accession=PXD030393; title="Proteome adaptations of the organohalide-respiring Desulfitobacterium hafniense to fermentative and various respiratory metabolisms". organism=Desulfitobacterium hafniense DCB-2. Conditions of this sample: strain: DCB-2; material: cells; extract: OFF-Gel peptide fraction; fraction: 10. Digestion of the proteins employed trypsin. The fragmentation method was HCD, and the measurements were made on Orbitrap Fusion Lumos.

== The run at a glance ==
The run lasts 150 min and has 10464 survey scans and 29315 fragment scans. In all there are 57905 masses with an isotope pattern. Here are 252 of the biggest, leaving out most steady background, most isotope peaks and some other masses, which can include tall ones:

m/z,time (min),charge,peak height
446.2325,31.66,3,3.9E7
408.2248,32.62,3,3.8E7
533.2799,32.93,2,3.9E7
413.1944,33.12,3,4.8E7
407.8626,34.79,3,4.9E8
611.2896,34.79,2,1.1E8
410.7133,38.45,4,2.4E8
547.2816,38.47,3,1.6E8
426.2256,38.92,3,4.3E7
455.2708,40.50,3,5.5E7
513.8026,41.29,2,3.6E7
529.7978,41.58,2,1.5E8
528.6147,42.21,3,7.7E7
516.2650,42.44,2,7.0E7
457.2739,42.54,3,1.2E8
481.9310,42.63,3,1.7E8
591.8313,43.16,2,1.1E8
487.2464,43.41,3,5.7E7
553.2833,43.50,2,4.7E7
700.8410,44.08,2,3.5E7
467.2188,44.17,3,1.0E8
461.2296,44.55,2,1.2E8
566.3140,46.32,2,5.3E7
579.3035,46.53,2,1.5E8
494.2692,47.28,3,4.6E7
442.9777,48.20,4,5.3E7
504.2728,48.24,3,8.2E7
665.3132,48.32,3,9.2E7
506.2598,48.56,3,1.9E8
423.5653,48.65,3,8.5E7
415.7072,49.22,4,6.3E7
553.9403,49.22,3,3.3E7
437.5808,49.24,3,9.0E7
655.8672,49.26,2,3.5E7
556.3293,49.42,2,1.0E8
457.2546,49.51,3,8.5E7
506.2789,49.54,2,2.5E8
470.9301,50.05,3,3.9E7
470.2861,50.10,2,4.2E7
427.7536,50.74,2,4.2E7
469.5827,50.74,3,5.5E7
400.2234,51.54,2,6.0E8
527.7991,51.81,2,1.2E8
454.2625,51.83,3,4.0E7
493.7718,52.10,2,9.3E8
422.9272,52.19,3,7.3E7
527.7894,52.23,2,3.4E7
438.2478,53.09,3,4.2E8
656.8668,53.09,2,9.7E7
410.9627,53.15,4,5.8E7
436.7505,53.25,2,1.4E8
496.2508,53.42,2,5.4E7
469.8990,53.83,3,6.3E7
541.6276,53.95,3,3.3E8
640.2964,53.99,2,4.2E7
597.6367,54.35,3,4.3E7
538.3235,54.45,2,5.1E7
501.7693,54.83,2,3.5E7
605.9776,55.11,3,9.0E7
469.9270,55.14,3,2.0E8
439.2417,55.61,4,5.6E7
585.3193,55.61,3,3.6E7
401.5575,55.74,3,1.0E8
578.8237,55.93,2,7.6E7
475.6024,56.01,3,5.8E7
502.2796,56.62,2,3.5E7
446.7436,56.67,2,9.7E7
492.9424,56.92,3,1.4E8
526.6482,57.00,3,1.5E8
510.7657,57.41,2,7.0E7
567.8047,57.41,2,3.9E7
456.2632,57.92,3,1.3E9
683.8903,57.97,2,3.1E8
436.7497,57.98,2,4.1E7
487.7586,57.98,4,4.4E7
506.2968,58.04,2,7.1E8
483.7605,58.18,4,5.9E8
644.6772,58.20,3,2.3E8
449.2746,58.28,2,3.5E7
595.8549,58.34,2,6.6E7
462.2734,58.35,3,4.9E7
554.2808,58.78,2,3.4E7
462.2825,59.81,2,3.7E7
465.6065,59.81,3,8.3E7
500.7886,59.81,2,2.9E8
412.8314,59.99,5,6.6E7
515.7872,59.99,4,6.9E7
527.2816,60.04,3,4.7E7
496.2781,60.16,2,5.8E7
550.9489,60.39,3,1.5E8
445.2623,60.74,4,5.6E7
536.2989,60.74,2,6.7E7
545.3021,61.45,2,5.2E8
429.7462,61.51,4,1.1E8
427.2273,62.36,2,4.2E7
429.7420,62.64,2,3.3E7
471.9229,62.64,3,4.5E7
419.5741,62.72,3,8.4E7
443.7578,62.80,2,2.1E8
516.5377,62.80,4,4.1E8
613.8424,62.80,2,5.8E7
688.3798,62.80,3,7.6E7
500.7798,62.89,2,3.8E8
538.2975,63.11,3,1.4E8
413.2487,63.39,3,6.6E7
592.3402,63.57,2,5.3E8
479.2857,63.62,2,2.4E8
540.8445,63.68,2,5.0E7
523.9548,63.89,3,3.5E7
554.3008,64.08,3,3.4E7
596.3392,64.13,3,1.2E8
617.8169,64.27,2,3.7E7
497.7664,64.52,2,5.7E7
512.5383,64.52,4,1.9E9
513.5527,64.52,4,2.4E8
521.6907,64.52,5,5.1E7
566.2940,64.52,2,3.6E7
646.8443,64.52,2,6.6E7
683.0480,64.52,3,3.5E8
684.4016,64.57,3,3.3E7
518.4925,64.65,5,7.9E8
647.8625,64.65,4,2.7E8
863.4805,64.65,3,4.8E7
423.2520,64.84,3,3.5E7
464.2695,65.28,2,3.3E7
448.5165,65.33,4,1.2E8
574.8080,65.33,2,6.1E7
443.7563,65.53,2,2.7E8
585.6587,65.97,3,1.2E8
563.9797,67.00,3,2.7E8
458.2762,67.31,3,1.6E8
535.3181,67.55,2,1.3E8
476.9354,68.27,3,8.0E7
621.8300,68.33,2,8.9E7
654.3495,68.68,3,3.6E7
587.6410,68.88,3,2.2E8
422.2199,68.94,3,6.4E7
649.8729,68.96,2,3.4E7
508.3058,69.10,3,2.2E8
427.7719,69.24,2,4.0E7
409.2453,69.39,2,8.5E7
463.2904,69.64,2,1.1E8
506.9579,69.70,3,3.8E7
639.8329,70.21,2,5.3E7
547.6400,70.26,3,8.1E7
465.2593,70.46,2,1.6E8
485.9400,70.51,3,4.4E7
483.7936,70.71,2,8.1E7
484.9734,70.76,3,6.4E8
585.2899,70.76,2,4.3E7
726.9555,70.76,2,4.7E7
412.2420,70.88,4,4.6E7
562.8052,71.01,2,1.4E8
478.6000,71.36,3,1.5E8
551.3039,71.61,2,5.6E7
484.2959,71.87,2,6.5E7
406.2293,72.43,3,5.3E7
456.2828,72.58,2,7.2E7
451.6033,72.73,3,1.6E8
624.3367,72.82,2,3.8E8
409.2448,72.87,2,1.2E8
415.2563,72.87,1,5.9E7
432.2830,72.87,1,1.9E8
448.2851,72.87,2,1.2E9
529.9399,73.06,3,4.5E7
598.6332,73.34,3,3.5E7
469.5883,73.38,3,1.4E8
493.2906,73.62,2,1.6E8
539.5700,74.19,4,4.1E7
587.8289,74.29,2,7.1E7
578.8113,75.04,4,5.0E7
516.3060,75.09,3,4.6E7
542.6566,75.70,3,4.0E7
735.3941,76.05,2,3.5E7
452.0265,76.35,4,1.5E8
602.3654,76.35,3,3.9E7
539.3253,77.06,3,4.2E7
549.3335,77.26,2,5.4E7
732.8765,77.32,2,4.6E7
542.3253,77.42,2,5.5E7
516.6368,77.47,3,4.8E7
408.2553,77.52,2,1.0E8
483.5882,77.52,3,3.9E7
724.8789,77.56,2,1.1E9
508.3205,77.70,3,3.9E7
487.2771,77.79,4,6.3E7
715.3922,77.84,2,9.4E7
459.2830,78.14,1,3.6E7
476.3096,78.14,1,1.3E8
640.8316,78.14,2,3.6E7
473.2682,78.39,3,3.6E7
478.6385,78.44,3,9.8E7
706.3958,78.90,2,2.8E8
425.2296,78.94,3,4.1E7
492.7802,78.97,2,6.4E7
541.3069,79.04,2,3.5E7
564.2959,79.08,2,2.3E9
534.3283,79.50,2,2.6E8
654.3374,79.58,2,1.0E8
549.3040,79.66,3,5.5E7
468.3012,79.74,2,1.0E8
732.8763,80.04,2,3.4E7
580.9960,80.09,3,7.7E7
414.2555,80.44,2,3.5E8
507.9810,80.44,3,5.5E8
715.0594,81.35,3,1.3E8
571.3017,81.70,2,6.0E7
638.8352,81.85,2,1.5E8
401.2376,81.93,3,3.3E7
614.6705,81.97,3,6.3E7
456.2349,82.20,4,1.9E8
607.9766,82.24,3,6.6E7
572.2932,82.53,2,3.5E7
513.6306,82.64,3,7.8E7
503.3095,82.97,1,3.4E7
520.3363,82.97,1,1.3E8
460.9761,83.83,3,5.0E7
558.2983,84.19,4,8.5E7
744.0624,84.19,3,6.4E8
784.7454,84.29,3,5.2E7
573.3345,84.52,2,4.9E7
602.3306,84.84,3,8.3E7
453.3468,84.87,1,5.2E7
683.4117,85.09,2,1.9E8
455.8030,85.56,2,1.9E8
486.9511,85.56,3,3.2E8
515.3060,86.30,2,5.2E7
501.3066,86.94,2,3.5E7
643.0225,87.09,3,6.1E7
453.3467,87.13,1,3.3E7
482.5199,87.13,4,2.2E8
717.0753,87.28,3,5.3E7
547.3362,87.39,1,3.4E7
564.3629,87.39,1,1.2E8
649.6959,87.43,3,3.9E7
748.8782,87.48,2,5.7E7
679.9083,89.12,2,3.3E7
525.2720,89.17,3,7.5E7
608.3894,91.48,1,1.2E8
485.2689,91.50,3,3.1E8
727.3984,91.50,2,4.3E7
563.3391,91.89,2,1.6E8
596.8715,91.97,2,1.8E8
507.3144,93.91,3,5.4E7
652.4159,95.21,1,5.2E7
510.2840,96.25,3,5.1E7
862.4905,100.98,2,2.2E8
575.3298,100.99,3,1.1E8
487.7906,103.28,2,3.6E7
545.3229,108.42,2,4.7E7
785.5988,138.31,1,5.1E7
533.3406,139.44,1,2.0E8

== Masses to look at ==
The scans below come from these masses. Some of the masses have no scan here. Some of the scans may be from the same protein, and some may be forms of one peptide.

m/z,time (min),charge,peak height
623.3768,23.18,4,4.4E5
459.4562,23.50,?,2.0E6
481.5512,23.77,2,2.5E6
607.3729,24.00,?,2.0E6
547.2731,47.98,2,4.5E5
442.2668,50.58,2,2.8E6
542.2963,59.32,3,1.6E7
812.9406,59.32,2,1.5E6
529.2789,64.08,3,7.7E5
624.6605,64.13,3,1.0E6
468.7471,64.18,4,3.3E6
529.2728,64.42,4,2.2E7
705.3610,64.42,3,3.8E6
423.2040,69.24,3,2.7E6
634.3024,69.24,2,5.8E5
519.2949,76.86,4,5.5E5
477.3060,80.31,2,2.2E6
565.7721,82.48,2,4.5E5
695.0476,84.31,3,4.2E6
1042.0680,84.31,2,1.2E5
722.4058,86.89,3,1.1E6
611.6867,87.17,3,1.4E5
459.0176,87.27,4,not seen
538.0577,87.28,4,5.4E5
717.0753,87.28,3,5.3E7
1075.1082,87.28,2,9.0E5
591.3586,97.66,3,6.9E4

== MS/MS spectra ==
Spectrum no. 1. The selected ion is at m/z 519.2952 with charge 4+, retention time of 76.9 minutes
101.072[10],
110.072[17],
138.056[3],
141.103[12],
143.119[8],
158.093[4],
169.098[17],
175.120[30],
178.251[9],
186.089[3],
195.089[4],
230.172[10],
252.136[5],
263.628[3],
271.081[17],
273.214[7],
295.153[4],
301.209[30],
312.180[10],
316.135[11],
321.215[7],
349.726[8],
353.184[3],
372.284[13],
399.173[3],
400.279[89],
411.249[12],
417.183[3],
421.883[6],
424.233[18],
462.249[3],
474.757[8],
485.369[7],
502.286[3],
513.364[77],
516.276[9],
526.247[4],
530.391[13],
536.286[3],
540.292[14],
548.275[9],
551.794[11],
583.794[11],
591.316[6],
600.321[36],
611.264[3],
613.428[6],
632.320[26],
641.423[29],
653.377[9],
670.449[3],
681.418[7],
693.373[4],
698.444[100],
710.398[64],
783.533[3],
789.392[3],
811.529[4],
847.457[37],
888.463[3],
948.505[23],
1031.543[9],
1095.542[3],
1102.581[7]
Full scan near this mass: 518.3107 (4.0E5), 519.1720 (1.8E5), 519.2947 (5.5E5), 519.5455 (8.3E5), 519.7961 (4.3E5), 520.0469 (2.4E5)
Assigned peaks:
- 698.444: b5
- 400.279: b2
- 513.364: b3
- 710.398: y6
- 847.457: y7
- 600.321: y11-64(2+)
- 301.209: b1
- 175.120: y1
- 641.423: b4
- 632.320: y11(2+)
- 948.505: y8
- 424.233: y7(2+)
- 110.072: immonium H
- 169.098: int PA
- 540.292: y4
- 372.284: a2
- 411.249: y3
- 141.103: int PA-28
- 551.794: y10-64(2+)
- 316.135: int PAM(ox)
- 583.794: y10(2+)
- 101.072: immonium Q
- 230.172: cleaved tag
- 312.180: y2
- 548.275: y9(2+)
- 653.377: y5
- 1031.543: y9-64
- 516.276: y9-64(2+)
- 474.757: y8(2+)
- 1102.581: y10-64
- 681.418: b5-17
- 485.369: a3
- 273.214: a1
- 613.428: a4
- 421.883: y11(3+)
- 158.093: y1-17
- 295.153: y2-17
- 811.529: b6
- 195.089: int HG
- 693.373: y6-17
- 783.533: a6
- 186.089: int QG
- 417.183: int PAM(ox)T
- 1095.542: y9
- 611.264: int PAM(ox)THG
- 670.449: a5
Shortlist:
#1 (tmt)-AVLQGLPAM(ox)THGIEVHR: 0.99
Source protein: Molybdopterin oxidoreductase (Dhaf_4690, B8FXT6)

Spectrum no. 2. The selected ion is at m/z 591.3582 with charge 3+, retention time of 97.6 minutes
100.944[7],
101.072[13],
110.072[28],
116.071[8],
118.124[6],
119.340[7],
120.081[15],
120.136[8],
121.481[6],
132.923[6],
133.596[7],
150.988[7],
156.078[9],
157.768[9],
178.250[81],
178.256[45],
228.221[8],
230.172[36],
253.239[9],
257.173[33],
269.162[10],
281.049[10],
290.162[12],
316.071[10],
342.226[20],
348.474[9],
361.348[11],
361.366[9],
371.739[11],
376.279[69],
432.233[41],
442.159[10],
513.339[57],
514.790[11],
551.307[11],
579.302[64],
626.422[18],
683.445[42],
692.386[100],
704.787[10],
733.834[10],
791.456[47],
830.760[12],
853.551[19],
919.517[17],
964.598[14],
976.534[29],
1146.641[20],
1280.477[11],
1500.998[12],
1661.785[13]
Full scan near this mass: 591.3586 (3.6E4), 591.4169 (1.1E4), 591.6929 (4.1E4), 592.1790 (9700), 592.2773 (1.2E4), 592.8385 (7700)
Assigned peaks:
- 692.386: b4
- 376.279: y1
- 579.302: b3
- 513.339: y2
- 791.456: b5
- 683.445: y4
- 432.233: b2
- 230.172: cleaved tag
- 257.173: y2(2+)
- 976.534: b7
- 110.072: immonium H
- 342.226: y4(2+)
- 1146.641: b9
- 853.551: y6
- 626.422: y3
- 919.517: b6
- 120.081: immonium F
- 101.072: immonium Q
- 551.307: a3
Shortlist:
#1 (tmt)-SDFLVQGLGLHK(tmt): 0.99
Source protein: Uncharacterized protein (Dhaf_4042, B8FT36)

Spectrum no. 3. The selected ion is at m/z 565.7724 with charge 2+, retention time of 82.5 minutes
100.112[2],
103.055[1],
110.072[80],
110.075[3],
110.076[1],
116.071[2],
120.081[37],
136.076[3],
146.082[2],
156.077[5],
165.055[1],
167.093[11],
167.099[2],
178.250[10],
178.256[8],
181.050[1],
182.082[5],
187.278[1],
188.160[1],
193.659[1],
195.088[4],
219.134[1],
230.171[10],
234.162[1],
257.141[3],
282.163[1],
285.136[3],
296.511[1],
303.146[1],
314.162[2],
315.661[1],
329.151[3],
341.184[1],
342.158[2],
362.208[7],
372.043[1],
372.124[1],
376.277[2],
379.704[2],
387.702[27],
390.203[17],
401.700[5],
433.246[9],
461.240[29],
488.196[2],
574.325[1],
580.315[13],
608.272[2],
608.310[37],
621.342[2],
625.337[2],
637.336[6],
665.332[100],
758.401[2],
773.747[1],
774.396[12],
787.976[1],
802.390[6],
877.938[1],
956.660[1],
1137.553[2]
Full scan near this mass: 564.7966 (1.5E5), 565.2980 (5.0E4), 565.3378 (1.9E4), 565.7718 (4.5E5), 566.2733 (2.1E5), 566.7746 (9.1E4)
Assigned peaks:
- 665.332: b4
- 110.072: immonium H
- 120.081: immonium F
- 608.310: b3
- 461.240: b2
- 390.203: b1
- 580.315: a3
- 774.396: a5
- 167.093: int GH-28
- 230.171: cleaved tag
- 433.246: a2
- 362.208: a1
- 637.336: a4
- 802.390: b5
- 182.082: y1
- 401.700: b5(2+)
- 195.088: int GH
- 257.141: int HF-28
- 329.151: y2
- 136.076: immonium Y
- 285.136: int HF
- 342.158: int FGH
Shortlist:
#1 (tmt)-C(cam)AFGHFY: 0.95
Source protein: Methyl-accepting chemotaxis sensory transducer (Dhaf_2177, B8FSK0)

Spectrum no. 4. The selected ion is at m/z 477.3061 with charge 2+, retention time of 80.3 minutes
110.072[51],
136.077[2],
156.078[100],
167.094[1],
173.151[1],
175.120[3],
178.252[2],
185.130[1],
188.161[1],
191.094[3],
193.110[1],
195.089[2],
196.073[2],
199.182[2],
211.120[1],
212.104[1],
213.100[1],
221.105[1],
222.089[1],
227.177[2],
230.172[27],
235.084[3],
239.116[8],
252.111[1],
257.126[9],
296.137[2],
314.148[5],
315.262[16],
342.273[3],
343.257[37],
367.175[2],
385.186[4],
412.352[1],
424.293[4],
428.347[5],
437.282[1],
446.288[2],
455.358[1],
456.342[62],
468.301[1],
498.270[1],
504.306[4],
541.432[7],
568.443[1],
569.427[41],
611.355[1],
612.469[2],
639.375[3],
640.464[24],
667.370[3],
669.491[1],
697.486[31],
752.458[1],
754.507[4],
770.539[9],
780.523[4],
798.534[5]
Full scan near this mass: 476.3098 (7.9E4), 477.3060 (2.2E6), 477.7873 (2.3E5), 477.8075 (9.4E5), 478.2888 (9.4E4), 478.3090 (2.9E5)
Assigned peaks:
- 156.078: y1
- 456.342: b2
- 110.072: immonium H
- 569.427: b3
- 343.257: b1
- 697.486: b5
- 230.172: cleaved tag
- 640.464: b4
- 315.262: a1
- 257.126: y2
- 770.539: a6
- 239.116: y2-18
- 541.432: a3
- 314.148: y3
- 798.534: b6
- 428.347: a2
- 780.523: b6-18
- 385.186: y4
- 199.182: int LI-28
- 612.469: a4
- 367.175: y4-18
- 296.137: y3-18
- 227.177: int LI
- 468.301: parent-18(2+)
- 498.270: y5
- 611.355: y6
- 185.130: int IA
- 669.491: a5
Shortlist:
#1 (tmt)-ILIAGTH: 0.99
Source protein: Cobyrinate a,c-diamide synthase (cbiA, B8G244)

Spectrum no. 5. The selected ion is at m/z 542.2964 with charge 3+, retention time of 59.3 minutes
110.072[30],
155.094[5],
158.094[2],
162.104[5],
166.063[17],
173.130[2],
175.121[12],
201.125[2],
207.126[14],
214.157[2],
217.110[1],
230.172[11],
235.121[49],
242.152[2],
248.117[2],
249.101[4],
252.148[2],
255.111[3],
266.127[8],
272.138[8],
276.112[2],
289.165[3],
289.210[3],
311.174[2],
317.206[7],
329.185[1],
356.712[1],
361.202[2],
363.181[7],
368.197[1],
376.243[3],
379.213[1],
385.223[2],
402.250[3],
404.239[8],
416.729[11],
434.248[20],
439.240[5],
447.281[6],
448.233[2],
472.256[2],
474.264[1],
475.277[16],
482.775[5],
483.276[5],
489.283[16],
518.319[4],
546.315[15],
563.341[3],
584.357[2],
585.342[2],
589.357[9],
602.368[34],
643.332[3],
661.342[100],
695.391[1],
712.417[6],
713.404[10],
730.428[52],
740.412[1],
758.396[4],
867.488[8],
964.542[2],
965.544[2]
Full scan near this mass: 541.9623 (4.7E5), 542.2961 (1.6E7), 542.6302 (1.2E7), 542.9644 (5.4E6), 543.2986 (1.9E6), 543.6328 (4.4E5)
Assigned peaks:
- 661.342: b5
- 730.428: y6
- 235.121: int PH
- 602.368: y5
- 110.072: immonium H
- 434.248: y7(2+)
- 489.283: y4
- 475.277: b3
- 546.315: b4
- 207.126: int PH-28
- 175.121: y1
- 230.172: cleaved tag
- 713.404: y6-17
- 404.239: b2
- 867.488: y7
- 266.127: int HQ
- 272.138: y2-17
- 363.181: int PHQ
- 317.206: b1
- 712.417: y6-18
- 447.281: a3
- 483.276: y8(2+) 13C
- 482.775: y8(2+)
- 758.396: b6
- 518.319: a4
- 643.332: b5-18
- 289.165: y2
- 402.250: y3
- 289.210: a1
- 376.243: a2
- 158.094: y1-17
- 472.256: y4-17
- 173.130: int LS-28
- 965.544: y8 13C
- 201.125: int LS
- 242.152: int QL
- 448.233: b7(2+)
- 385.223: y3-17
- 214.157: int QL-28
- 964.542: y8
- 584.357: y5-18
- 585.342: y5-17
- 311.174: int QLS-18
- 356.712: y6-18(2+)
- 474.264: y8-17(2+)
- 329.185: int QLS
- 379.213: int HQL
Shortlist:
#1 (tmt)-SSAADPHQLSLNR: 0.99
Source protein: Uncharacterized protein (Dhaf_4042, B8FT36)

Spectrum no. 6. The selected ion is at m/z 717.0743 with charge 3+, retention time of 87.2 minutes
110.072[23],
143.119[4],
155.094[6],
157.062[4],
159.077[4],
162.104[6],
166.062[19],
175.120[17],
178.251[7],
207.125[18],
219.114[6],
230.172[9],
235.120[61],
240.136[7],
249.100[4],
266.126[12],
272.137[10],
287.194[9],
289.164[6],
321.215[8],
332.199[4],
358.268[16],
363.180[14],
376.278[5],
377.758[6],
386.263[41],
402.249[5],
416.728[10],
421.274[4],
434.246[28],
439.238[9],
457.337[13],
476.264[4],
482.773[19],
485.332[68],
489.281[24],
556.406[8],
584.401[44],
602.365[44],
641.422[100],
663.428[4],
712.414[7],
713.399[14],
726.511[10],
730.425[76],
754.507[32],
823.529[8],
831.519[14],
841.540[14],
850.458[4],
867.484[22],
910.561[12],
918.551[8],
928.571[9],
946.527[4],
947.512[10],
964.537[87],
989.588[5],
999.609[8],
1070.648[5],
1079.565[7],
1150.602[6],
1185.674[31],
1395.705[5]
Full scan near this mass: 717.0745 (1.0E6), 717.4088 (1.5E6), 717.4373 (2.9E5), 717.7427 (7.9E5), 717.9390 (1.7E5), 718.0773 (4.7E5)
Relative to scan 5, this peptide measures about 524.33 Da heavier. Shared peaks include that scan's y3, y4, y5, y6, y7, y7(2+), y8 and y8(2+). Moved by the same mass: that scan's b1 to 841.540 (b7 here), b2 to 928.571 (b8 here), b3 to 999.609 (b9 here), b4 to 1070.648 (b10 here), b5 to 1185.674 (b11 here).
Assigned peaks:
- 641.422: b5
- 964.537: y8
- 730.425: y6
- 485.332: b3
- 235.120: int PH
- 602.365: y5
- 584.401: b4
- 386.263: b2
- 754.507: b6
- 1185.674: b11
- 434.246: y7(2+)
- 489.281: y4
- 110.072: immonium H
- 867.484: y7
- 482.773: y8(2+)
- 207.125: int PH-28
- 175.120: y1
- 358.268: a2
- 713.399: y6-17
- 363.180: int PHQ
- 841.540: b7
- 457.337: a3
- 910.561: b8-18
- 266.126: int HQ
- 947.512: y8-17
- 272.137: y2-17
- 726.511: a6
- 287.194: b1
- 928.571: b8
- 230.172: cleaved tag
- 999.609: b9
- 823.529: b7-18
- 556.406: a4
- 1079.565: y9
- 712.414: y6-18
- 1150.602: y10
- 289.164: y2
- 402.249: y3
- 1070.648: b10
- 1395.705: y13
- 159.077: int SA
- 476.264: int PHQL
- 946.527: y8-18
- 850.458: y7-17
Shortlist:
#1 (tmt)-GVVVGLSSAADPHQLSLNR: 0.99
Source protein: Uncharacterized protein (Dhaf_4042, B8FT36)

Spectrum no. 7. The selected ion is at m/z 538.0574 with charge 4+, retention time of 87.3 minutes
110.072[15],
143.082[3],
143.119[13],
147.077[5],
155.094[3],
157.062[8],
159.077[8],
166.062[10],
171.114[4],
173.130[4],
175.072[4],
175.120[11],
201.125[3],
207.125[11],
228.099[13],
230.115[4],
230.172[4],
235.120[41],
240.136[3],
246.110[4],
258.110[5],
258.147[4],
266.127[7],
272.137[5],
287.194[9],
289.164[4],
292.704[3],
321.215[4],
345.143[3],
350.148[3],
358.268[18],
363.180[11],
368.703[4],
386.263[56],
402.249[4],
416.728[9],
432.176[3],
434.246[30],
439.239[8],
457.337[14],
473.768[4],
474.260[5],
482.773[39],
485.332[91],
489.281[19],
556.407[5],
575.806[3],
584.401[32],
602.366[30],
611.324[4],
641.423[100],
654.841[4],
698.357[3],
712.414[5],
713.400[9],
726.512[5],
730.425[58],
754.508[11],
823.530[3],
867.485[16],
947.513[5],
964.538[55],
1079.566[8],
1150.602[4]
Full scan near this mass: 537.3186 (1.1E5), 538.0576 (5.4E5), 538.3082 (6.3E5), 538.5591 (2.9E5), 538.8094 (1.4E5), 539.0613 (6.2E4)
The same neutral mass as scan 6, at another charge and at about the same time. The peaks in common include that scan's y5, y6, y7, y7(2+), y8, y8(2+), y9 and y10.
Assigned peaks:
- 641.423: b5
- 485.332: b3
- 730.425: y6
- 386.263: b2
- 964.538: y8
- 235.120: int PH
- 482.773: y8(2+)
- 584.401: b4
- 434.246: y7(2+)
- 602.366: y5
- 489.281: y4
- 358.268: a2
- 867.485: y7
- 110.072: immonium H
- 457.337: a3
- 228.099: int SSA-18
- 143.119: int GL-28
- 207.125: int PH-28
- 754.508: b6
- 175.120: y1
- 363.180: int PHQ
- 287.194: b1
- 713.400: y6-17
- 157.062: int SS-18
- 159.077: int SA
- 1079.566: y9
- 266.127: int HQ
- 272.137: y2-17
- 474.260: y8-17(2+)
- 712.414: y6-18
- 726.512: a6
- 147.077: int SS-28
- 947.513: y8-17
- 556.407: a4
- 258.110: int AAD
- 175.072: int SS
- 246.110: int SSA
- 473.768: y8-18(2+)
- 230.172: cleaved tag
- 611.324: y11(2+)
- 654.841: y12(2+)
- 402.249: y3
- 289.164: y2
- 1150.602: y10
- 171.114: int GL
- 258.147: int GLS
- 173.130: int LS-28
- 230.115: int SAA
- 240.136: int GLS-18
- 698.357: y13(2+)
- 345.143: int SAAD
- 823.530: b7-18
- 143.082: int AA
- 575.806: y10(2+)
- 201.125: int LS
- 350.148: int DPH
Shortlist:
#1 (tmt)-GVVVGLSSAADPHQLSLNR: 0.99
Source protein: Uncharacterized protein (Dhaf_4042, B8FT36)

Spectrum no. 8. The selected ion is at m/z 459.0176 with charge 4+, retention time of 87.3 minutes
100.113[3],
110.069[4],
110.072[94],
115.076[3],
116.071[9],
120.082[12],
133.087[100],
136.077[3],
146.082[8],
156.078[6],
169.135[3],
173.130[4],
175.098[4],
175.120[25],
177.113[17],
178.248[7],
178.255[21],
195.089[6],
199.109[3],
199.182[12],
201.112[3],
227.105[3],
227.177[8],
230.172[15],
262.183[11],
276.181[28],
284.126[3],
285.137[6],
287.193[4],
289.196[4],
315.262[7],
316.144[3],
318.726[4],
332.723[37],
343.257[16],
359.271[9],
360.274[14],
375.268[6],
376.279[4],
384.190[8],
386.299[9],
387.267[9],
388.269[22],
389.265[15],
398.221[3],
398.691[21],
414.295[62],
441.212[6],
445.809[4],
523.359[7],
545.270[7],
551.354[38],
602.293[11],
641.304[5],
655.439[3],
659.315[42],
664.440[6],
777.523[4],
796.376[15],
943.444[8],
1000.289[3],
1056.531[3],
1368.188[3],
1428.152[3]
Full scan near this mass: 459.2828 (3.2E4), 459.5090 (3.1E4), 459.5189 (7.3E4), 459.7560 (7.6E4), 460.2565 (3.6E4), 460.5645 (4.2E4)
Assigned peaks:
- 110.072: immonium H
- 414.295: b2
- 659.315: y7
- 551.354: b3
- 332.723: b4(2+)
- 276.181: b3(2+)
- 175.120: y1
- 398.691: y8(2+)
- 343.257: b1
- 230.172: cleaved tag
- 796.376: y8
- 389.265: b5(2+)
- 199.182: int LL-28
- 120.082: immonium F
- 602.293: y6
- 386.299: a2
- 227.177: int LL
- 384.190: y3-17
- 943.444: y9
- 545.270: y5
- 523.359: a3
- 315.262: a1
- 285.137: int FH
- 664.440: b4
- 195.089: int HG
- 441.212: y4-17
- 641.304: y7-18
- 445.809: b6(2+)
- 777.523: b5
- 227.105: int PE
- 398.221: int LFH
- 1056.531: y10
- 284.126: int GPE
- 201.112: y3(2+)
- 199.109: int PE-28
Shortlist:
#1 (tmt)-LAHLLLFHGGSGPER: 0.99
Source protein: DNA-directed DNA polymerase (Dhaf_0061, B8FY25)

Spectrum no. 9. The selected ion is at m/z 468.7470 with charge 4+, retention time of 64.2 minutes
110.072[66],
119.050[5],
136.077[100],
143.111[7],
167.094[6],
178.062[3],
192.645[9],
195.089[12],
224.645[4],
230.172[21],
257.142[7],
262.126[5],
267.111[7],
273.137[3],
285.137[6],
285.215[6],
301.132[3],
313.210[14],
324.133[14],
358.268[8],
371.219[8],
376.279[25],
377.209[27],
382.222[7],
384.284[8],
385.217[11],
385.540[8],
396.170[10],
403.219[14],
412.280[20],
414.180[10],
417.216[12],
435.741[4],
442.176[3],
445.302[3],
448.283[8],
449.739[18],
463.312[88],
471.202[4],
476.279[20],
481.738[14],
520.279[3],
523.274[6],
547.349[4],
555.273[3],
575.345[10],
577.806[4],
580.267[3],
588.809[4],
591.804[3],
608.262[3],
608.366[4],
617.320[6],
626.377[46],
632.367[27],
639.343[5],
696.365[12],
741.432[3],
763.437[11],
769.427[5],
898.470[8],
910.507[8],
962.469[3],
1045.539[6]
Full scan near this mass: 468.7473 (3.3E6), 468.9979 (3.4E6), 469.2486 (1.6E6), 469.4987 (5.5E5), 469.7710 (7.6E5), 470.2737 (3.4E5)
Assigned peaks:
- 136.077: immonium Y
- 463.312: y2
- 110.072: immonium H
- 626.377: y3
- 632.367: b4-64
- 377.209: b1
- 376.279: y1
- 230.172: cleaved tag
- 412.280: b2-64
- 476.279: b2
- 481.738: b6(2+)
- 324.133: int GHE
- 195.089: int GH
- 417.216: b5(2+)
- 696.365: b4
- 763.437: y4
- 396.170: int HEF-18
- 414.180: int HEF
- 575.345: b3-64
- 898.470: b6-64
- 358.268: y1-18
- 448.283: a2
- 910.507: y5
- 382.222: y4(2+)
- 267.111: int HE
- 257.142: int FH-28
- 1045.539: b7-64
- 285.137: int FH
- 167.094: int GH-28
- 617.320: y8(2+)
- 769.427: b5-64
- 639.343: b3
- 608.366: y3-18
- 471.202: int GHEF
- 588.809: y7(2+)
- 301.132: int HY
- 520.279: y6(2+)
- 445.302: y2-18
- 962.469: b6
- 273.137: int HY-28
- 555.273: b7(2+)
Shortlist:
#1 (tmt)-M(ox)VYGHEFHYSK(tmt): 0.99
Source protein: Cobyrinate a,c-diamide synthase (cbiA, B8G244)

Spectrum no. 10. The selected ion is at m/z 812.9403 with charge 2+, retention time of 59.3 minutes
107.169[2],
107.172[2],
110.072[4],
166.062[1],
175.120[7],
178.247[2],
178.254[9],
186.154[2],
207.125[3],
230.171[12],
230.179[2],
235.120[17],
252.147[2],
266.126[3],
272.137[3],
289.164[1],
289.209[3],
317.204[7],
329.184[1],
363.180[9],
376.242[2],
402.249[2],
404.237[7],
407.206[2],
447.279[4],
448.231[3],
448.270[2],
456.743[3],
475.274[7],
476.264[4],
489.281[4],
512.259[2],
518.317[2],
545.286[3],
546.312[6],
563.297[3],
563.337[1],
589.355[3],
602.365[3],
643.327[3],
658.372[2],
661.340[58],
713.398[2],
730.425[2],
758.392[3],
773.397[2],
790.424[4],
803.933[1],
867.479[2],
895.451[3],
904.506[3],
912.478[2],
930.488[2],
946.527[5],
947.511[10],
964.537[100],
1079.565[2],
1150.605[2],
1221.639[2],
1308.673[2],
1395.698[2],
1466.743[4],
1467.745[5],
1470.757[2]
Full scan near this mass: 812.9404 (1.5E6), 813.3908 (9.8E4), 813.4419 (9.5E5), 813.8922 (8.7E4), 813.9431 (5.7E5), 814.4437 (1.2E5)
Same neutral mass as scan 5, at another charge and at about the same time. The peaks in common include scan 5's y1, y2, y3, y4, y5, y6, y7 and y8.
Assigned peaks:
- 964.537: y8
- 661.340: b5
- 235.120: int PH
- 230.171: cleaved tag
- 947.511: y8-17
- 363.180: int PHQ
- 404.237: b2
- 175.120: y1
- 475.274: b3
- 317.204: b1
- 546.312: b4
- 946.527: y8-18
- 476.264: int PHQL
- 447.279: a3
- 489.281: y4
- 110.072: immonium H
- 289.209: a1
- 448.231: b7(2+)
- 895.451: b7
- 643.327: b5-18
- 272.137: y2-17
- 563.297: int PHQLS
- 602.365: y5
- 266.126: int HQ
- 758.392: b6
- 207.125: int PH-28
- 730.425: y6
- 713.398: y6-17
- 1221.639: y11
- 1150.605: y10
- 867.479: y7
- 518.317: a4
- 1308.673: y12
- 512.259: b8(2+)
- 376.242: a2
- 1079.565: y9
- 402.249: y3
- 803.933: parent-18(2+)
- 289.164: y2
- 329.184: int QLS
Shortlist:
#1 (tmt)-SSAADPHQLSLNR: 0.99
Source protein: Uncharacterized protein (Dhaf_4042, B8FT36)

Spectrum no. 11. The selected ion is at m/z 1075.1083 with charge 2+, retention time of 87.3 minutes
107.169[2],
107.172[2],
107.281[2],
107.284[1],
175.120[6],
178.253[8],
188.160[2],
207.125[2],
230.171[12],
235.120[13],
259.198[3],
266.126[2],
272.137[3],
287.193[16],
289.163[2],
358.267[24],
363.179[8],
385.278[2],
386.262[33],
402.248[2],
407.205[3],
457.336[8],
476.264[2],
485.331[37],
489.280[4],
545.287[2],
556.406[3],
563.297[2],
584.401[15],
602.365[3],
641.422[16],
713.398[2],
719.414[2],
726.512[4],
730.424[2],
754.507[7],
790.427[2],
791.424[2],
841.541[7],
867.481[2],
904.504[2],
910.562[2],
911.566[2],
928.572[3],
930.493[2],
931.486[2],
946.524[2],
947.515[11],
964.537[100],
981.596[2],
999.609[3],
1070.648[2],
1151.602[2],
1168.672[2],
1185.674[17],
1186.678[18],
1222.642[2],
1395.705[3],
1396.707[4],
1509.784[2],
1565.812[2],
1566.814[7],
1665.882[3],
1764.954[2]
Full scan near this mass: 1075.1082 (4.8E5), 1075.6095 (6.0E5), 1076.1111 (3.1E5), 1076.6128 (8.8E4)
Same neutral mass as scan 6, in a different charge state and at about the same time. Recurring here: that scan's y2, y3, y4, y5, y6, y7, y8 and y13.
Assigned peaks:
- 964.537: y8
- 485.331: b3
- 386.262: b2
- 358.267: a2
- 1186.678: b11 13C
- 1185.674: b11
- 641.422: b5
- 287.193: b1
- 584.401: b4
- 235.120: int PH
- 230.171: cleaved tag
- 947.515: y8-17
- 457.336: a3
- 363.179: int PHQ
- 754.507: b6
- 841.541: b7
- 175.120: y1
- 1396.707: y13 13C
- 726.512: a6
- 489.280: y4
- 556.406: a4
- 272.137: y2-17
- 1395.705: y13
- 928.572: b8
- 999.609: b9
- 259.198: a1
- 602.365: y5
- 563.297: int PHQLS
- 476.264: int PHQL
- 1070.648: b10
- 207.125: int PH-28
- 1565.812: y15
- 946.524: y8-18
- 911.566: b8-18 13C
- 910.562: b8-18
- 713.398: y6-17
- 266.126: int HQ
- 289.163: y2
- 730.424: y6
- 867.481: y7
- 402.248: y3
- 981.596: b9-18
Shortlist:
#1 (tmt)-GVVVGLSSAADPHQLSLNR: 0.99
Source protein: Uncharacterized protein (Dhaf_4042, B8FT36)

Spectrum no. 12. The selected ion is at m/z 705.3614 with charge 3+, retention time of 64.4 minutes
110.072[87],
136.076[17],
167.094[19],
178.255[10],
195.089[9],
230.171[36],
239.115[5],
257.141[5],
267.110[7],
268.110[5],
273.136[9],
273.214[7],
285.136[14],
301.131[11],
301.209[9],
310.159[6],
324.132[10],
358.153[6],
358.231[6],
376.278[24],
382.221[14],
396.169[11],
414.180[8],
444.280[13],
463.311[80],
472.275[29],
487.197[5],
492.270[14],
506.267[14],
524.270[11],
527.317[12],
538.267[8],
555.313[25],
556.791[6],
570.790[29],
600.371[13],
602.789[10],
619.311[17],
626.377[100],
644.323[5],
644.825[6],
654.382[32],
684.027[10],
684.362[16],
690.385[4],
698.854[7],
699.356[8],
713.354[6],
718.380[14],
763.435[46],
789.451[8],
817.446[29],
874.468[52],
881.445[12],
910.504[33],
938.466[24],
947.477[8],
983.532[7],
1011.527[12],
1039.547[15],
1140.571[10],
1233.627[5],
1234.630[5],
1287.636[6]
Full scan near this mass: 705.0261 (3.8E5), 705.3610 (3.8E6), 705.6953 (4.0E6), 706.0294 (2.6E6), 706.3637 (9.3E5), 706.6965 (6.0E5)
Compared with scan 9, the neutral mass is about 242.10 Da heavier. The peaks in common include that scan's y1, y2, y3, y4, y4(2+) and y5. Moved by the same mass, divided by the ion's charge: that scan's b1 to 619.311 (b4 here), b2 to 718.380 (b5 here), b3 to 881.445 (b6 here), b4 to 938.466 (b7 here), b5(2+) to 538.267 (b8(2+) here).
Assigned peaks:
- 626.377: y3
- 110.072: immonium H
- 463.311: y2
- 874.468: b7-64
- 763.435: y4
- 230.171: cleaved tag
- 910.504: y5
- 654.382: b5-64
- 817.446: b6-64
- 472.275: b3
- 555.313: b4-64
- 376.278: y1
- 938.466: b7
- 167.094: int GH-28
- 136.076: immonium Y
- 619.311: b4
- 684.362: parent-64(3+) 13C
- 1039.547: y6
- 718.380: b5
- 285.136: int FH
- 382.221: y4(2+)
- 444.280: a3
- 1011.527: b8-64
- 881.445: b6
- 396.169: int HEF-18
- 301.131: int HY
- 602.789: b9(2+)
- 1140.571: b9-64
- 684.027: parent-64(3+)
- 324.132: int GHE
- 195.089: int GH
- 273.136: int HY-28
- 301.209: b1
- 414.180: int HEF
- 538.267: b8(2+)
- 699.356: parent-18(3+)
- 698.854: y9(2+)
- 267.110: int HE
- 273.214: a1
- 358.231: b2
- 1287.636: b10-64
- 358.153: int YGH
- 487.197: int YGHE
- 1234.630: y8 13C
- 239.115: int HE-28
- 1233.627: y8
- 257.141: int FH-28
- 690.385: a5
Shortlist:
#1 (tmt)-AGNM(ox)VYGHEFHYSK(tmt): 0.99
Source protein: Cobyrinate a,c-diamide synthase (cbiA, B8G244)

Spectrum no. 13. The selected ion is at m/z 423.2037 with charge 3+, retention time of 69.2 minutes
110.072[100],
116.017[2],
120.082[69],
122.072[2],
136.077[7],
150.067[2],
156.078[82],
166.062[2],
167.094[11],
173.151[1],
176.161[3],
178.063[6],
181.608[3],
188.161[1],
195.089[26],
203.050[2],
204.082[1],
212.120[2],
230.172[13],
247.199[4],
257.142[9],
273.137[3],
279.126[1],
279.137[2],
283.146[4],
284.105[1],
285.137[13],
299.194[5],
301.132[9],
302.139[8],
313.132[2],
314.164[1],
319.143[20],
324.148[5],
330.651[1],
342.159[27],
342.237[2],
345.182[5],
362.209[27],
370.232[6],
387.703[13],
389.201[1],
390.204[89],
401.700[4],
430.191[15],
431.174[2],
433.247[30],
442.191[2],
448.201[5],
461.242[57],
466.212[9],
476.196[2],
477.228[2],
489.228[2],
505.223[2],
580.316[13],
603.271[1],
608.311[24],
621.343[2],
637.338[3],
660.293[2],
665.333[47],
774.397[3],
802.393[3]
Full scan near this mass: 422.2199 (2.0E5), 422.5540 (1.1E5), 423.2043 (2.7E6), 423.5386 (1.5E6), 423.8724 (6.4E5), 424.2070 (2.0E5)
Relative to scan 3, the neutral mass is about 137.06 Da heavier. Shared peaks include that scan's b1, b2, b3, b4, b5 and b5(2+). Moved by the same mass: scan 3's y1 to 319.143 (y2 here), y2 to 466.212 (y3 here).
Assigned peaks:
- 110.072: immonium H
- 390.204: b1
- 156.078: y1
- 120.082: immonium F
- 461.242: b2
- 665.333: b4
- 433.247: a2
- 342.159: int FGH
- 362.209: a1
- 195.089: int GH
- 608.311: b3
- 319.143: y2
- 580.316: a3
- 230.172: cleaved tag
- 285.137: int HF
- 167.094: int GH-28
- 257.142: int HF-28
- 466.212: y3
- 301.132: y2-18
- 302.139: y4(2+)
- 136.077: immonium Y
- 448.201: y3-18
- 401.700: b5(2+)
- 774.397: a5
- 637.338: a4
- 802.393: b5
- 660.293: y5
- 505.223: int GHFY
- 489.228: int FGHF
- 330.651: y5(2+)
- 603.271: y4
Shortlist:
#1 (tmt)-C(cam)AFGHFYH: 0.99
Source protein: Methyl-accepting chemotaxis sensory transducer (Dhaf_2177, B8FSK0)

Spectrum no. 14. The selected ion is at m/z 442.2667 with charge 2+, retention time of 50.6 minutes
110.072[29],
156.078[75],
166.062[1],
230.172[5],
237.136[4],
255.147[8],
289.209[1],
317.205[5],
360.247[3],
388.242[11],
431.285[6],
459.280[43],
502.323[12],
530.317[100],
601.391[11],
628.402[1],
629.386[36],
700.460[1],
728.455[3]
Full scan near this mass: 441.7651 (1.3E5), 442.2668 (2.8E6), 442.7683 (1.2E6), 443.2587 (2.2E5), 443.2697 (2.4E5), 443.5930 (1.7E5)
Assigned peaks:
- 530.317: b4
- 156.078: y1
- 459.280: b3
- 629.386: b5
- 110.072: immonium H
- 502.323: a4
- 388.242: b2
- 601.391: a5
- 255.147: y2
- 431.285: a3
- 317.205: b1
- 230.172: cleaved tag
- 237.136: y2-18
- 728.455: b6
- 360.247: a2
- 289.209: a1
- 700.460: a6
Shortlist:
#1 (tmt)-SAAAVVH: 0.99
Source protein: Cobyrinate a,c-diamide synthase (cbiA, B8G244)

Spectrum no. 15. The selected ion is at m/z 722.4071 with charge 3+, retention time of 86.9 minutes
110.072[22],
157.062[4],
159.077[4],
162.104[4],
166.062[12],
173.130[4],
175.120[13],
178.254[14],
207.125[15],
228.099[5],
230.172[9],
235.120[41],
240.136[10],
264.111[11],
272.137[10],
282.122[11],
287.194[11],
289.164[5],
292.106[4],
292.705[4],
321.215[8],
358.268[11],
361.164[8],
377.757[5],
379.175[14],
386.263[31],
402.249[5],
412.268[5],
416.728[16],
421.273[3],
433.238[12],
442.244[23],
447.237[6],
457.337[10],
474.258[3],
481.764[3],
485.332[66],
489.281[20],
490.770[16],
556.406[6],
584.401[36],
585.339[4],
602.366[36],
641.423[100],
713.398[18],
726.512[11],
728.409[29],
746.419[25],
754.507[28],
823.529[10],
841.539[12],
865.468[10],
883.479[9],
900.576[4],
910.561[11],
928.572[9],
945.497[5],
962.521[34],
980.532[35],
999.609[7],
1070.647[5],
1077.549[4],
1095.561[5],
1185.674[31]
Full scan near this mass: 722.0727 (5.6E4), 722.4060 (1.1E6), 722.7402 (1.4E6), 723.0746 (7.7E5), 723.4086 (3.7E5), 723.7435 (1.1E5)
Relative to scan 11, this peptide measures about 16.00 Da heavier. Recurring here: that scan's b9, b10, b11, y1, y2, y3, y4 and y5. Moved by the same mass: that scan's y7 to 883.479, y8 to 980.532.
Assigned peaks:
- 641.423: b5
- 485.332: b3
- 584.401: b4
- 602.366: y5
- 980.532: y8
- 962.521: y8-18
- 1185.674: b11
- 386.263: b2
- 754.507: b6
- 442.244: y7(2+)
- 110.072: immonium H
- 489.281: y4
- 713.398: y6-17
- 490.770: y8(2+)
- 379.175: int PH(ox)Q
- 175.120: y1
- 841.539: b7
- 433.238: y7-18(2+)
- 282.122: int H(ox)Q
- 287.194: b1
- 726.512: a6
- 910.561: b8-18
- 358.268: a2
- 823.529: b7-18
- 457.337: a3
- 272.137: y2-17
- 865.468: y7-18
- 230.172: cleaved tag
- 928.572: b8
- 883.479: y7
- 999.609: b9
- 556.406: a4
- 402.249: y3
- 1070.647: b10
- 289.164: y2
- 1095.561: y9
- 159.077: int SA
- 1077.549: y9-18
- 585.339: y5-17
- 900.576: a8
- 481.764: y8-18(2+)
Shortlist:
#1 (tmt)-GVVVGLSSAADPH(ox)QLSLNR: 0.55
Source protein: Uncharacterized protein (Dhaf_4042, B8FT36), if the peptide is right

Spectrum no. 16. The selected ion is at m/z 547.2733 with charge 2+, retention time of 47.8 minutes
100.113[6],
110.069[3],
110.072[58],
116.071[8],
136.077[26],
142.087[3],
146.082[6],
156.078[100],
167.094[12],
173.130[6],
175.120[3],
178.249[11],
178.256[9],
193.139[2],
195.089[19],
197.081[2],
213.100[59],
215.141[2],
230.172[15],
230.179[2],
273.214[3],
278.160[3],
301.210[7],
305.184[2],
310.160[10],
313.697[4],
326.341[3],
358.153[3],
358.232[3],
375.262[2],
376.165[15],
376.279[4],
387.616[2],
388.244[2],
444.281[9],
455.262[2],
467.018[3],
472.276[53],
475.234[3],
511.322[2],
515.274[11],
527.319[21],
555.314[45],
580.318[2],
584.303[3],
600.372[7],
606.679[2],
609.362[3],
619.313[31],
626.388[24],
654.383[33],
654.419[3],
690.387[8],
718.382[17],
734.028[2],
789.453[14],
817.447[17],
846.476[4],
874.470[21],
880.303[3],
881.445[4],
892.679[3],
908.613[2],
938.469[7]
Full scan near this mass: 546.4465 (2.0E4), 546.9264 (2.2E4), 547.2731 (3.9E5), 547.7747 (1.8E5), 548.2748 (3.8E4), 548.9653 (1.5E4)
Relative to scan 12, the neutral mass is about 1020.53 Da lighter. The peaks in common include scan 12's b1, b2, b3, b4, b5, b6 and b7. Shifted by that mass: scan 12's y8 to 213.100 (y2 here).
Assigned peaks:
- 156.078: y1
- 213.100: y2
- 110.072: immonium H
- 472.276: b3
- 555.314: b4-64
- 654.383: b5-64
- 619.313: b4
- 136.077: immonium Y
- 874.470: b7-64
- 195.089: y2-18
- 817.447: b6-64
- 718.382: b5
- 376.165: y3
- 230.172: cleaved tag
- 515.274: parent-64(2+)
- 444.281: a3
- 690.387: a5
- 938.469: b7
- 301.210: b1
- 881.445: b6
- 358.232: b2
- 475.234: y4
- 273.214: a1
- 358.153: y3-18
Shortlist:
#1 (tmt)-AGNM(ox)VYGH: 0.99
Source protein: Cobyrinate a,c-diamide synthase (cbiA, B8G244)

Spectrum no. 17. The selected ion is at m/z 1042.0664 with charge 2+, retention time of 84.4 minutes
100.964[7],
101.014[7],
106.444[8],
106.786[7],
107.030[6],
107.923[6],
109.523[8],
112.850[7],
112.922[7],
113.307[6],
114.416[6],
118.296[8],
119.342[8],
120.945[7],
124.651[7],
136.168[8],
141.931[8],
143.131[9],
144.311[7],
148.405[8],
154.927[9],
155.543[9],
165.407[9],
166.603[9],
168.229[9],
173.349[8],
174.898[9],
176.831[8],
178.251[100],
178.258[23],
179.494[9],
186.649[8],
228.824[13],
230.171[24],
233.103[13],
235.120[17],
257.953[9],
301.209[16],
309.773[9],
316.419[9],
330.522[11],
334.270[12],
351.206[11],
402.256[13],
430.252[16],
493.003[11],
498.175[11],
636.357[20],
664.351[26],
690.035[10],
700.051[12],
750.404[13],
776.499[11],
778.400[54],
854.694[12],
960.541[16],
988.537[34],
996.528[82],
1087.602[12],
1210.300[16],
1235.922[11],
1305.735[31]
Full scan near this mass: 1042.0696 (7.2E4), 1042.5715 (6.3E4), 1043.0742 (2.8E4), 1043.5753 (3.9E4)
Assigned peaks:
- 996.528: y10
- 778.400: b5
- 988.537: b7
- 1305.735: y13
- 664.351: b4
- 230.171: cleaved tag
- 636.357: a4
- 960.541: a7
- 301.209: b1
- 430.252: b2
- 750.404: a5
- 402.256: a2
- 1087.602: b8
Shortlist:
#1 (tmt)-AEFSNPLVPHASTGITGR: 0.90
Source protein: 4Fe-4S ferredoxin iron-sulfur binding domain protein (Dhaf_2076, B8FRX5)

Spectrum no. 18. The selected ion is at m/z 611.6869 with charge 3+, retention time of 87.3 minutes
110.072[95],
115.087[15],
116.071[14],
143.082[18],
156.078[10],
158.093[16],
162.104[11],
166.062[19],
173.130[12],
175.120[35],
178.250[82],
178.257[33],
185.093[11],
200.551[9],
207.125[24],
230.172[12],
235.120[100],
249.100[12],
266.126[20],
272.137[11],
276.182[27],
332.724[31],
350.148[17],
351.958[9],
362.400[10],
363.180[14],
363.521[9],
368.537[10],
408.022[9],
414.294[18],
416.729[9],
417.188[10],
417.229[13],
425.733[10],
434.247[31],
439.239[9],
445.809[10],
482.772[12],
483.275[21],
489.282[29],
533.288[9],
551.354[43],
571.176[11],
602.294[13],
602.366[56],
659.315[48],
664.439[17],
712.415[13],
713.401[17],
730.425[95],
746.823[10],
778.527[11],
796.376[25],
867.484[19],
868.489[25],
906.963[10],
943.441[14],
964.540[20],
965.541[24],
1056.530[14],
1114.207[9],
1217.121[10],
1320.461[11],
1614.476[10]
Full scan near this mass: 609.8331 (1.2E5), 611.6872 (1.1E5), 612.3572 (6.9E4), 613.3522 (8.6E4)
Same neutral mass as scan 8, in a different charge state and at about the same time. Shared peaks include that scan's b4(2+), b6(2+), y1, y6, y7, y8, y9 and y10.
Assigned peaks:
- 110.072: immonium H
- 659.315: y7
- 551.354: b3
- 175.120: y1
- 332.724: b4(2+)
- 276.182: b3(2+)
- 796.376: y8
- 414.294: b2
- 664.439: b4
- 158.093: y1-17
- 1056.530: y10
- 943.441: y9
- 602.294: y6
- 230.172: cleaved tag
- 445.809: b6(2+)
Shortlist:
#1 (tmt)-LAHLLLFHGGSGPER: 0.99
Source protein: DNA-directed DNA polymerase (Dhaf_0061, B8FY25)

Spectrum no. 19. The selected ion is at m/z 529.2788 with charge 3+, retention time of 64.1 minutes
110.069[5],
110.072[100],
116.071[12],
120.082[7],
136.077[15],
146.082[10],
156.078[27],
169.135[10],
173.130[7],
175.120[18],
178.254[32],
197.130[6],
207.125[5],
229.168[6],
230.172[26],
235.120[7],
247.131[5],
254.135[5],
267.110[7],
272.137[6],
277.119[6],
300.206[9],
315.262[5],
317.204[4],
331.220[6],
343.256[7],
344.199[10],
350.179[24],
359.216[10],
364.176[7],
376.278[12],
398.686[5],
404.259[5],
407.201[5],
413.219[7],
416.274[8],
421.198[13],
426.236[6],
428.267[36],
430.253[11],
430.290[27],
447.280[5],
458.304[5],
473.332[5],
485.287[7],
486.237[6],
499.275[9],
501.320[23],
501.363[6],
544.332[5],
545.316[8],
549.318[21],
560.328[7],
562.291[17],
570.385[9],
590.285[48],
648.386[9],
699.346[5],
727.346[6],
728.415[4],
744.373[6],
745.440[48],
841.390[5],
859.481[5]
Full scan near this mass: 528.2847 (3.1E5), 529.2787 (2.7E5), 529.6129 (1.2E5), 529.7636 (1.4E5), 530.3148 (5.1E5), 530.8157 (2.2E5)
Assigned peaks:
- 110.072: immonium H
- 590.285: b3
- 745.440: y6
- 230.172: cleaved tag
- 549.318: y4
- 175.120: y1
- 562.291: a3
- 421.198: b5(2+)
- 430.253: b2
- 359.216: b1
- 169.135: int PV-28
- 344.199: int PVF
- 648.386: y5
- 364.176: b4(2+)
- 120.082: immonium F
- 727.346: b4
- 272.137: y2-17
- 331.220: a1
- 197.130: int PV
- 859.481: y7
- 699.346: a4
- 841.390: b5
- 728.415: y6-17
Shortlist:
#1 (tmt)-EAC(cam)HNPVFLNR: 0.99
Source protein: Molybdopterin oxidoreductase (Dhaf_4690, B8FXT6)

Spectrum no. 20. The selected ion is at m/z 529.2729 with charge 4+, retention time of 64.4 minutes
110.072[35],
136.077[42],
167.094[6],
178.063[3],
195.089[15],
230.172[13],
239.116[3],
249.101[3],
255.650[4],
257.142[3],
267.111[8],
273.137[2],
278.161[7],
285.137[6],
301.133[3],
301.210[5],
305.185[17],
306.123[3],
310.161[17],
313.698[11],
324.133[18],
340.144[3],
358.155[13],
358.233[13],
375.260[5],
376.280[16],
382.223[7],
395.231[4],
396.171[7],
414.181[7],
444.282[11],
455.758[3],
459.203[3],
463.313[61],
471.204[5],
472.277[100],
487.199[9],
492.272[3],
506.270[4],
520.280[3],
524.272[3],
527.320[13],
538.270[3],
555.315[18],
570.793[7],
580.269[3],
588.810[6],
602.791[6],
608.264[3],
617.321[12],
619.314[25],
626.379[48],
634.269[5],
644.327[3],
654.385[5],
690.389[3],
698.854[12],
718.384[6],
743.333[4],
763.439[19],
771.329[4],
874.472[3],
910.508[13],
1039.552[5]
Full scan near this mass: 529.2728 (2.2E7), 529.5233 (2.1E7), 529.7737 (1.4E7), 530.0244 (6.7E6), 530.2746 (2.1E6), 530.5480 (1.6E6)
Same neutral mass as scan 12, in a different charge state and at about the same time. Recurring here: that scan's y1, y2, y3, y4, y4(2+), y5, y6 and y9(2+).
Assigned peaks:
- 472.277: b3
- 463.313: y2
- 626.379: y3
- 136.077: immonium Y
- 110.072: immonium H
- 619.314: b4
- 763.439: y4
- 324.133: int GHE
- 555.315: b4-64
- 376.280: y1
- 195.089: int GH
- 358.155: int YGH
- 230.172: cleaved tag
- 358.233: b2
- 910.508: y5
- 617.321: y8(2+)
- 698.854: y9(2+)
- 444.282: a3
- 487.199: int YGHE
- 267.111: int HE
- 396.171: int HEF-18
- 414.181: int HEF
- 382.223: y4(2+)
- 588.810: y7(2+)
- 167.094: int GH-28
- 718.384: b5
- 602.791: b9(2+)
- 285.137: int FH
- 654.385: b5-64
- 1039.552: y6
- 471.204: int GHEF
- 301.210: b1
- 874.472: b7-64
- 520.280: y6(2+)
- 249.101: int HE-18
- 257.142: int FH-28
- 239.116: int HE-28
- 538.270: b8(2+)
- 690.389: a5
- 301.133: int HY
- 580.269: b13(3+)
- 306.123: int GHE-18
- 455.758: y5(2+)
- 273.137: int HY-28
Shortlist:
#1 (tmt)-AGNM(ox)VYGHEFHYSK(tmt): 0.99
Source protein: Cobyrinate a,c-diamide synthase (cbiA, B8G244)

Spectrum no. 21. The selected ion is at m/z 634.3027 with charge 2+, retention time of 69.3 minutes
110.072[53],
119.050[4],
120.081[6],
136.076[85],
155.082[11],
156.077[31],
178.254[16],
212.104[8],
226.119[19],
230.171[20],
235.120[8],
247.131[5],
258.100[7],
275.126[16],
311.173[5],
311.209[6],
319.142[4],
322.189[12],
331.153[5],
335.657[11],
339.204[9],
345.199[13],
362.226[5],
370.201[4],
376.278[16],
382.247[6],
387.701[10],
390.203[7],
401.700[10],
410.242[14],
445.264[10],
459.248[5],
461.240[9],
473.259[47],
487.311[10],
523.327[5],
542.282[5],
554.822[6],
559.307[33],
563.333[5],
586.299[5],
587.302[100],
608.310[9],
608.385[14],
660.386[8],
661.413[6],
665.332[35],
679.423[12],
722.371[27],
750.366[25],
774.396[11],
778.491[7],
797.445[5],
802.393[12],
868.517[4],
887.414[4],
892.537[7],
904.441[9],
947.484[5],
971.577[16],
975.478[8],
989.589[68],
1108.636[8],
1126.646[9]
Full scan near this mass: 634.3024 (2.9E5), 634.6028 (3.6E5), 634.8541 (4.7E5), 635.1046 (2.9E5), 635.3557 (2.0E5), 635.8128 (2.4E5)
The same neutral mass as scan 13, at another charge and at about the same time. Shared peaks include that scan's b1, b2, b3, b4, b5, b5(2+), y1 and y2.
Assigned peaks:
- 136.076: immonium Y
- 110.072: immonium H
- 665.332: b4
- 156.077: y1
- 230.171: cleaved tag
- 802.393: b5
- 774.396: a5
- 401.700: b5(2+)
- 461.240: b2
- 608.310: b3
- 390.203: b1
- 120.081: immonium F
- 319.142: y2
Shortlist:
#1 (tmt)-C(cam)AFGHFYH: 0.85
Source protein: Methyl-accepting chemotaxis sensory transducer (Dhaf_2177, B8FSK0)

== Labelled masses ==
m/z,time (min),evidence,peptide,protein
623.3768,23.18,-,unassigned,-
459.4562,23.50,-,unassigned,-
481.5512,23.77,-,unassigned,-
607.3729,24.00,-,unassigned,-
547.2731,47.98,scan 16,(tmt)-AGNM(ox)VYGH,cbiA
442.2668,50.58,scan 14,(tmt)-SAAAVVH,cbiA
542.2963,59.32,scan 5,(tmt)-SSAADPHQLSLNR,Uncharacterized protein (B8FT36)
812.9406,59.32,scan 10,(tmt)-SSAADPHQLSLNR,Uncharacterized protein (B8FT36)
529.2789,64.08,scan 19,(tmt)-EAC(cam)HNPVFLNR,Molybdopterin oxidoreductase (B8FXT6)
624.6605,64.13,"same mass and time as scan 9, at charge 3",(tmt)-M(ox)VYGHEFHYSK(tmt),cbiA
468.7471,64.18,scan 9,(tmt)-M(ox)VYGHEFHYSK(tmt),cbiA
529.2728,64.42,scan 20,(tmt)-AGNM(ox)VYGHEFHYSK(tmt),cbiA
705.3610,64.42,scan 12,(tmt)-AGNM(ox)VYGHEFHYSK(tmt),cbiA
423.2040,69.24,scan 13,(tmt)-C(cam)AFGHFYH,Methyl-accepting chemotaxis sensory transducer (B8FSK0)
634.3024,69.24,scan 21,(tmt)-C(cam)AFGHFYH,Methyl-accepting chemotaxis sensory transducer (B8FSK0)
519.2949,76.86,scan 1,(tmt)-AVLQGLPAM(ox)THGIEVHR,Molybdopterin oxidoreductase (B8FXT6)
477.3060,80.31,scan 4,(tmt)-ILIAGTH,cbiA
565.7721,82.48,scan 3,(tmt)-C(cam)AFGHFY,Methyl-accepting chemotaxis sensory transducer (B8FSK0)
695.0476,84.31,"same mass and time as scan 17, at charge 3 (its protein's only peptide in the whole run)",(tmt)-AEFSNPLVPHASTGITGR,4Fe-4S ferredoxin iron-sulfur binding domain protein (B8FRX5) (rests on one peptide)
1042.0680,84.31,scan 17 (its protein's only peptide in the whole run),(tmt)-AEFSNPLVPHASTGITGR,4Fe-4S ferredoxin iron-sulfur binding domain protein (B8FRX5) (rests on one peptide)
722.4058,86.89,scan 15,(tmt)-GVVVGLSSAADPH(ox)QLSLNR (uncertain),"Uncharacterized protein (B8FT36), if the peptide is right"
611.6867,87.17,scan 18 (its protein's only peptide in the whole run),(tmt)-LAHLLLFHGGSGPER,DNA-directed DNA polymerase (B8FY25) (rests on one peptide)
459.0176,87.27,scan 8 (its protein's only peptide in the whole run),(tmt)-LAHLLLFHGGSGPER,DNA-directed DNA polymerase (B8FY25) (rests on one peptide)
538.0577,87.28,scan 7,(tmt)-GVVVGLSSAADPHQLSLNR,Uncharacterized protein (B8FT36)
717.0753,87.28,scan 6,(tmt)-GVVVGLSSAADPHQLSLNR,Uncharacterized protein (B8FT36)
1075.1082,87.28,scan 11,(tmt)-GVVVGLSSAADPHQLSLNR,Uncharacterized protein (B8FT36)
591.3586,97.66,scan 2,(tmt)-SDFLVQGLGLHK(tmt),Uncharacterized protein (B8FT36)

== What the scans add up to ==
- Scans 1 and 19: 2 peptides of Molybdopterin oxidoreductase (Dhaf_4690, B8FXT6). These scans cover residues 485-501 and 748-758 of its 863 residues.
- Scans 2, 5, 6, 7, 10 and 11: 3 peptides of Uncharacterized protein (Dhaf_4042, B8FT36). These scans cover residues 11-22 and 93-111 of its 155 residues. Scan 15 may belong here too.
- Scans 3, 13 and 21: 2 peptides of Methyl-accepting chemotaxis sensory transducer (Dhaf_2177, B8FSK0). These scans cover residues 402-409 of its 493 residues.
- Scans 4, 9, 12, 14, 16 and 20: 5 peptides of Cobyrinate a,c-diamide synthase (cbiA, B8G244). These scans cover residues 9-15, 130-136 and 415-428 of its 488 residues.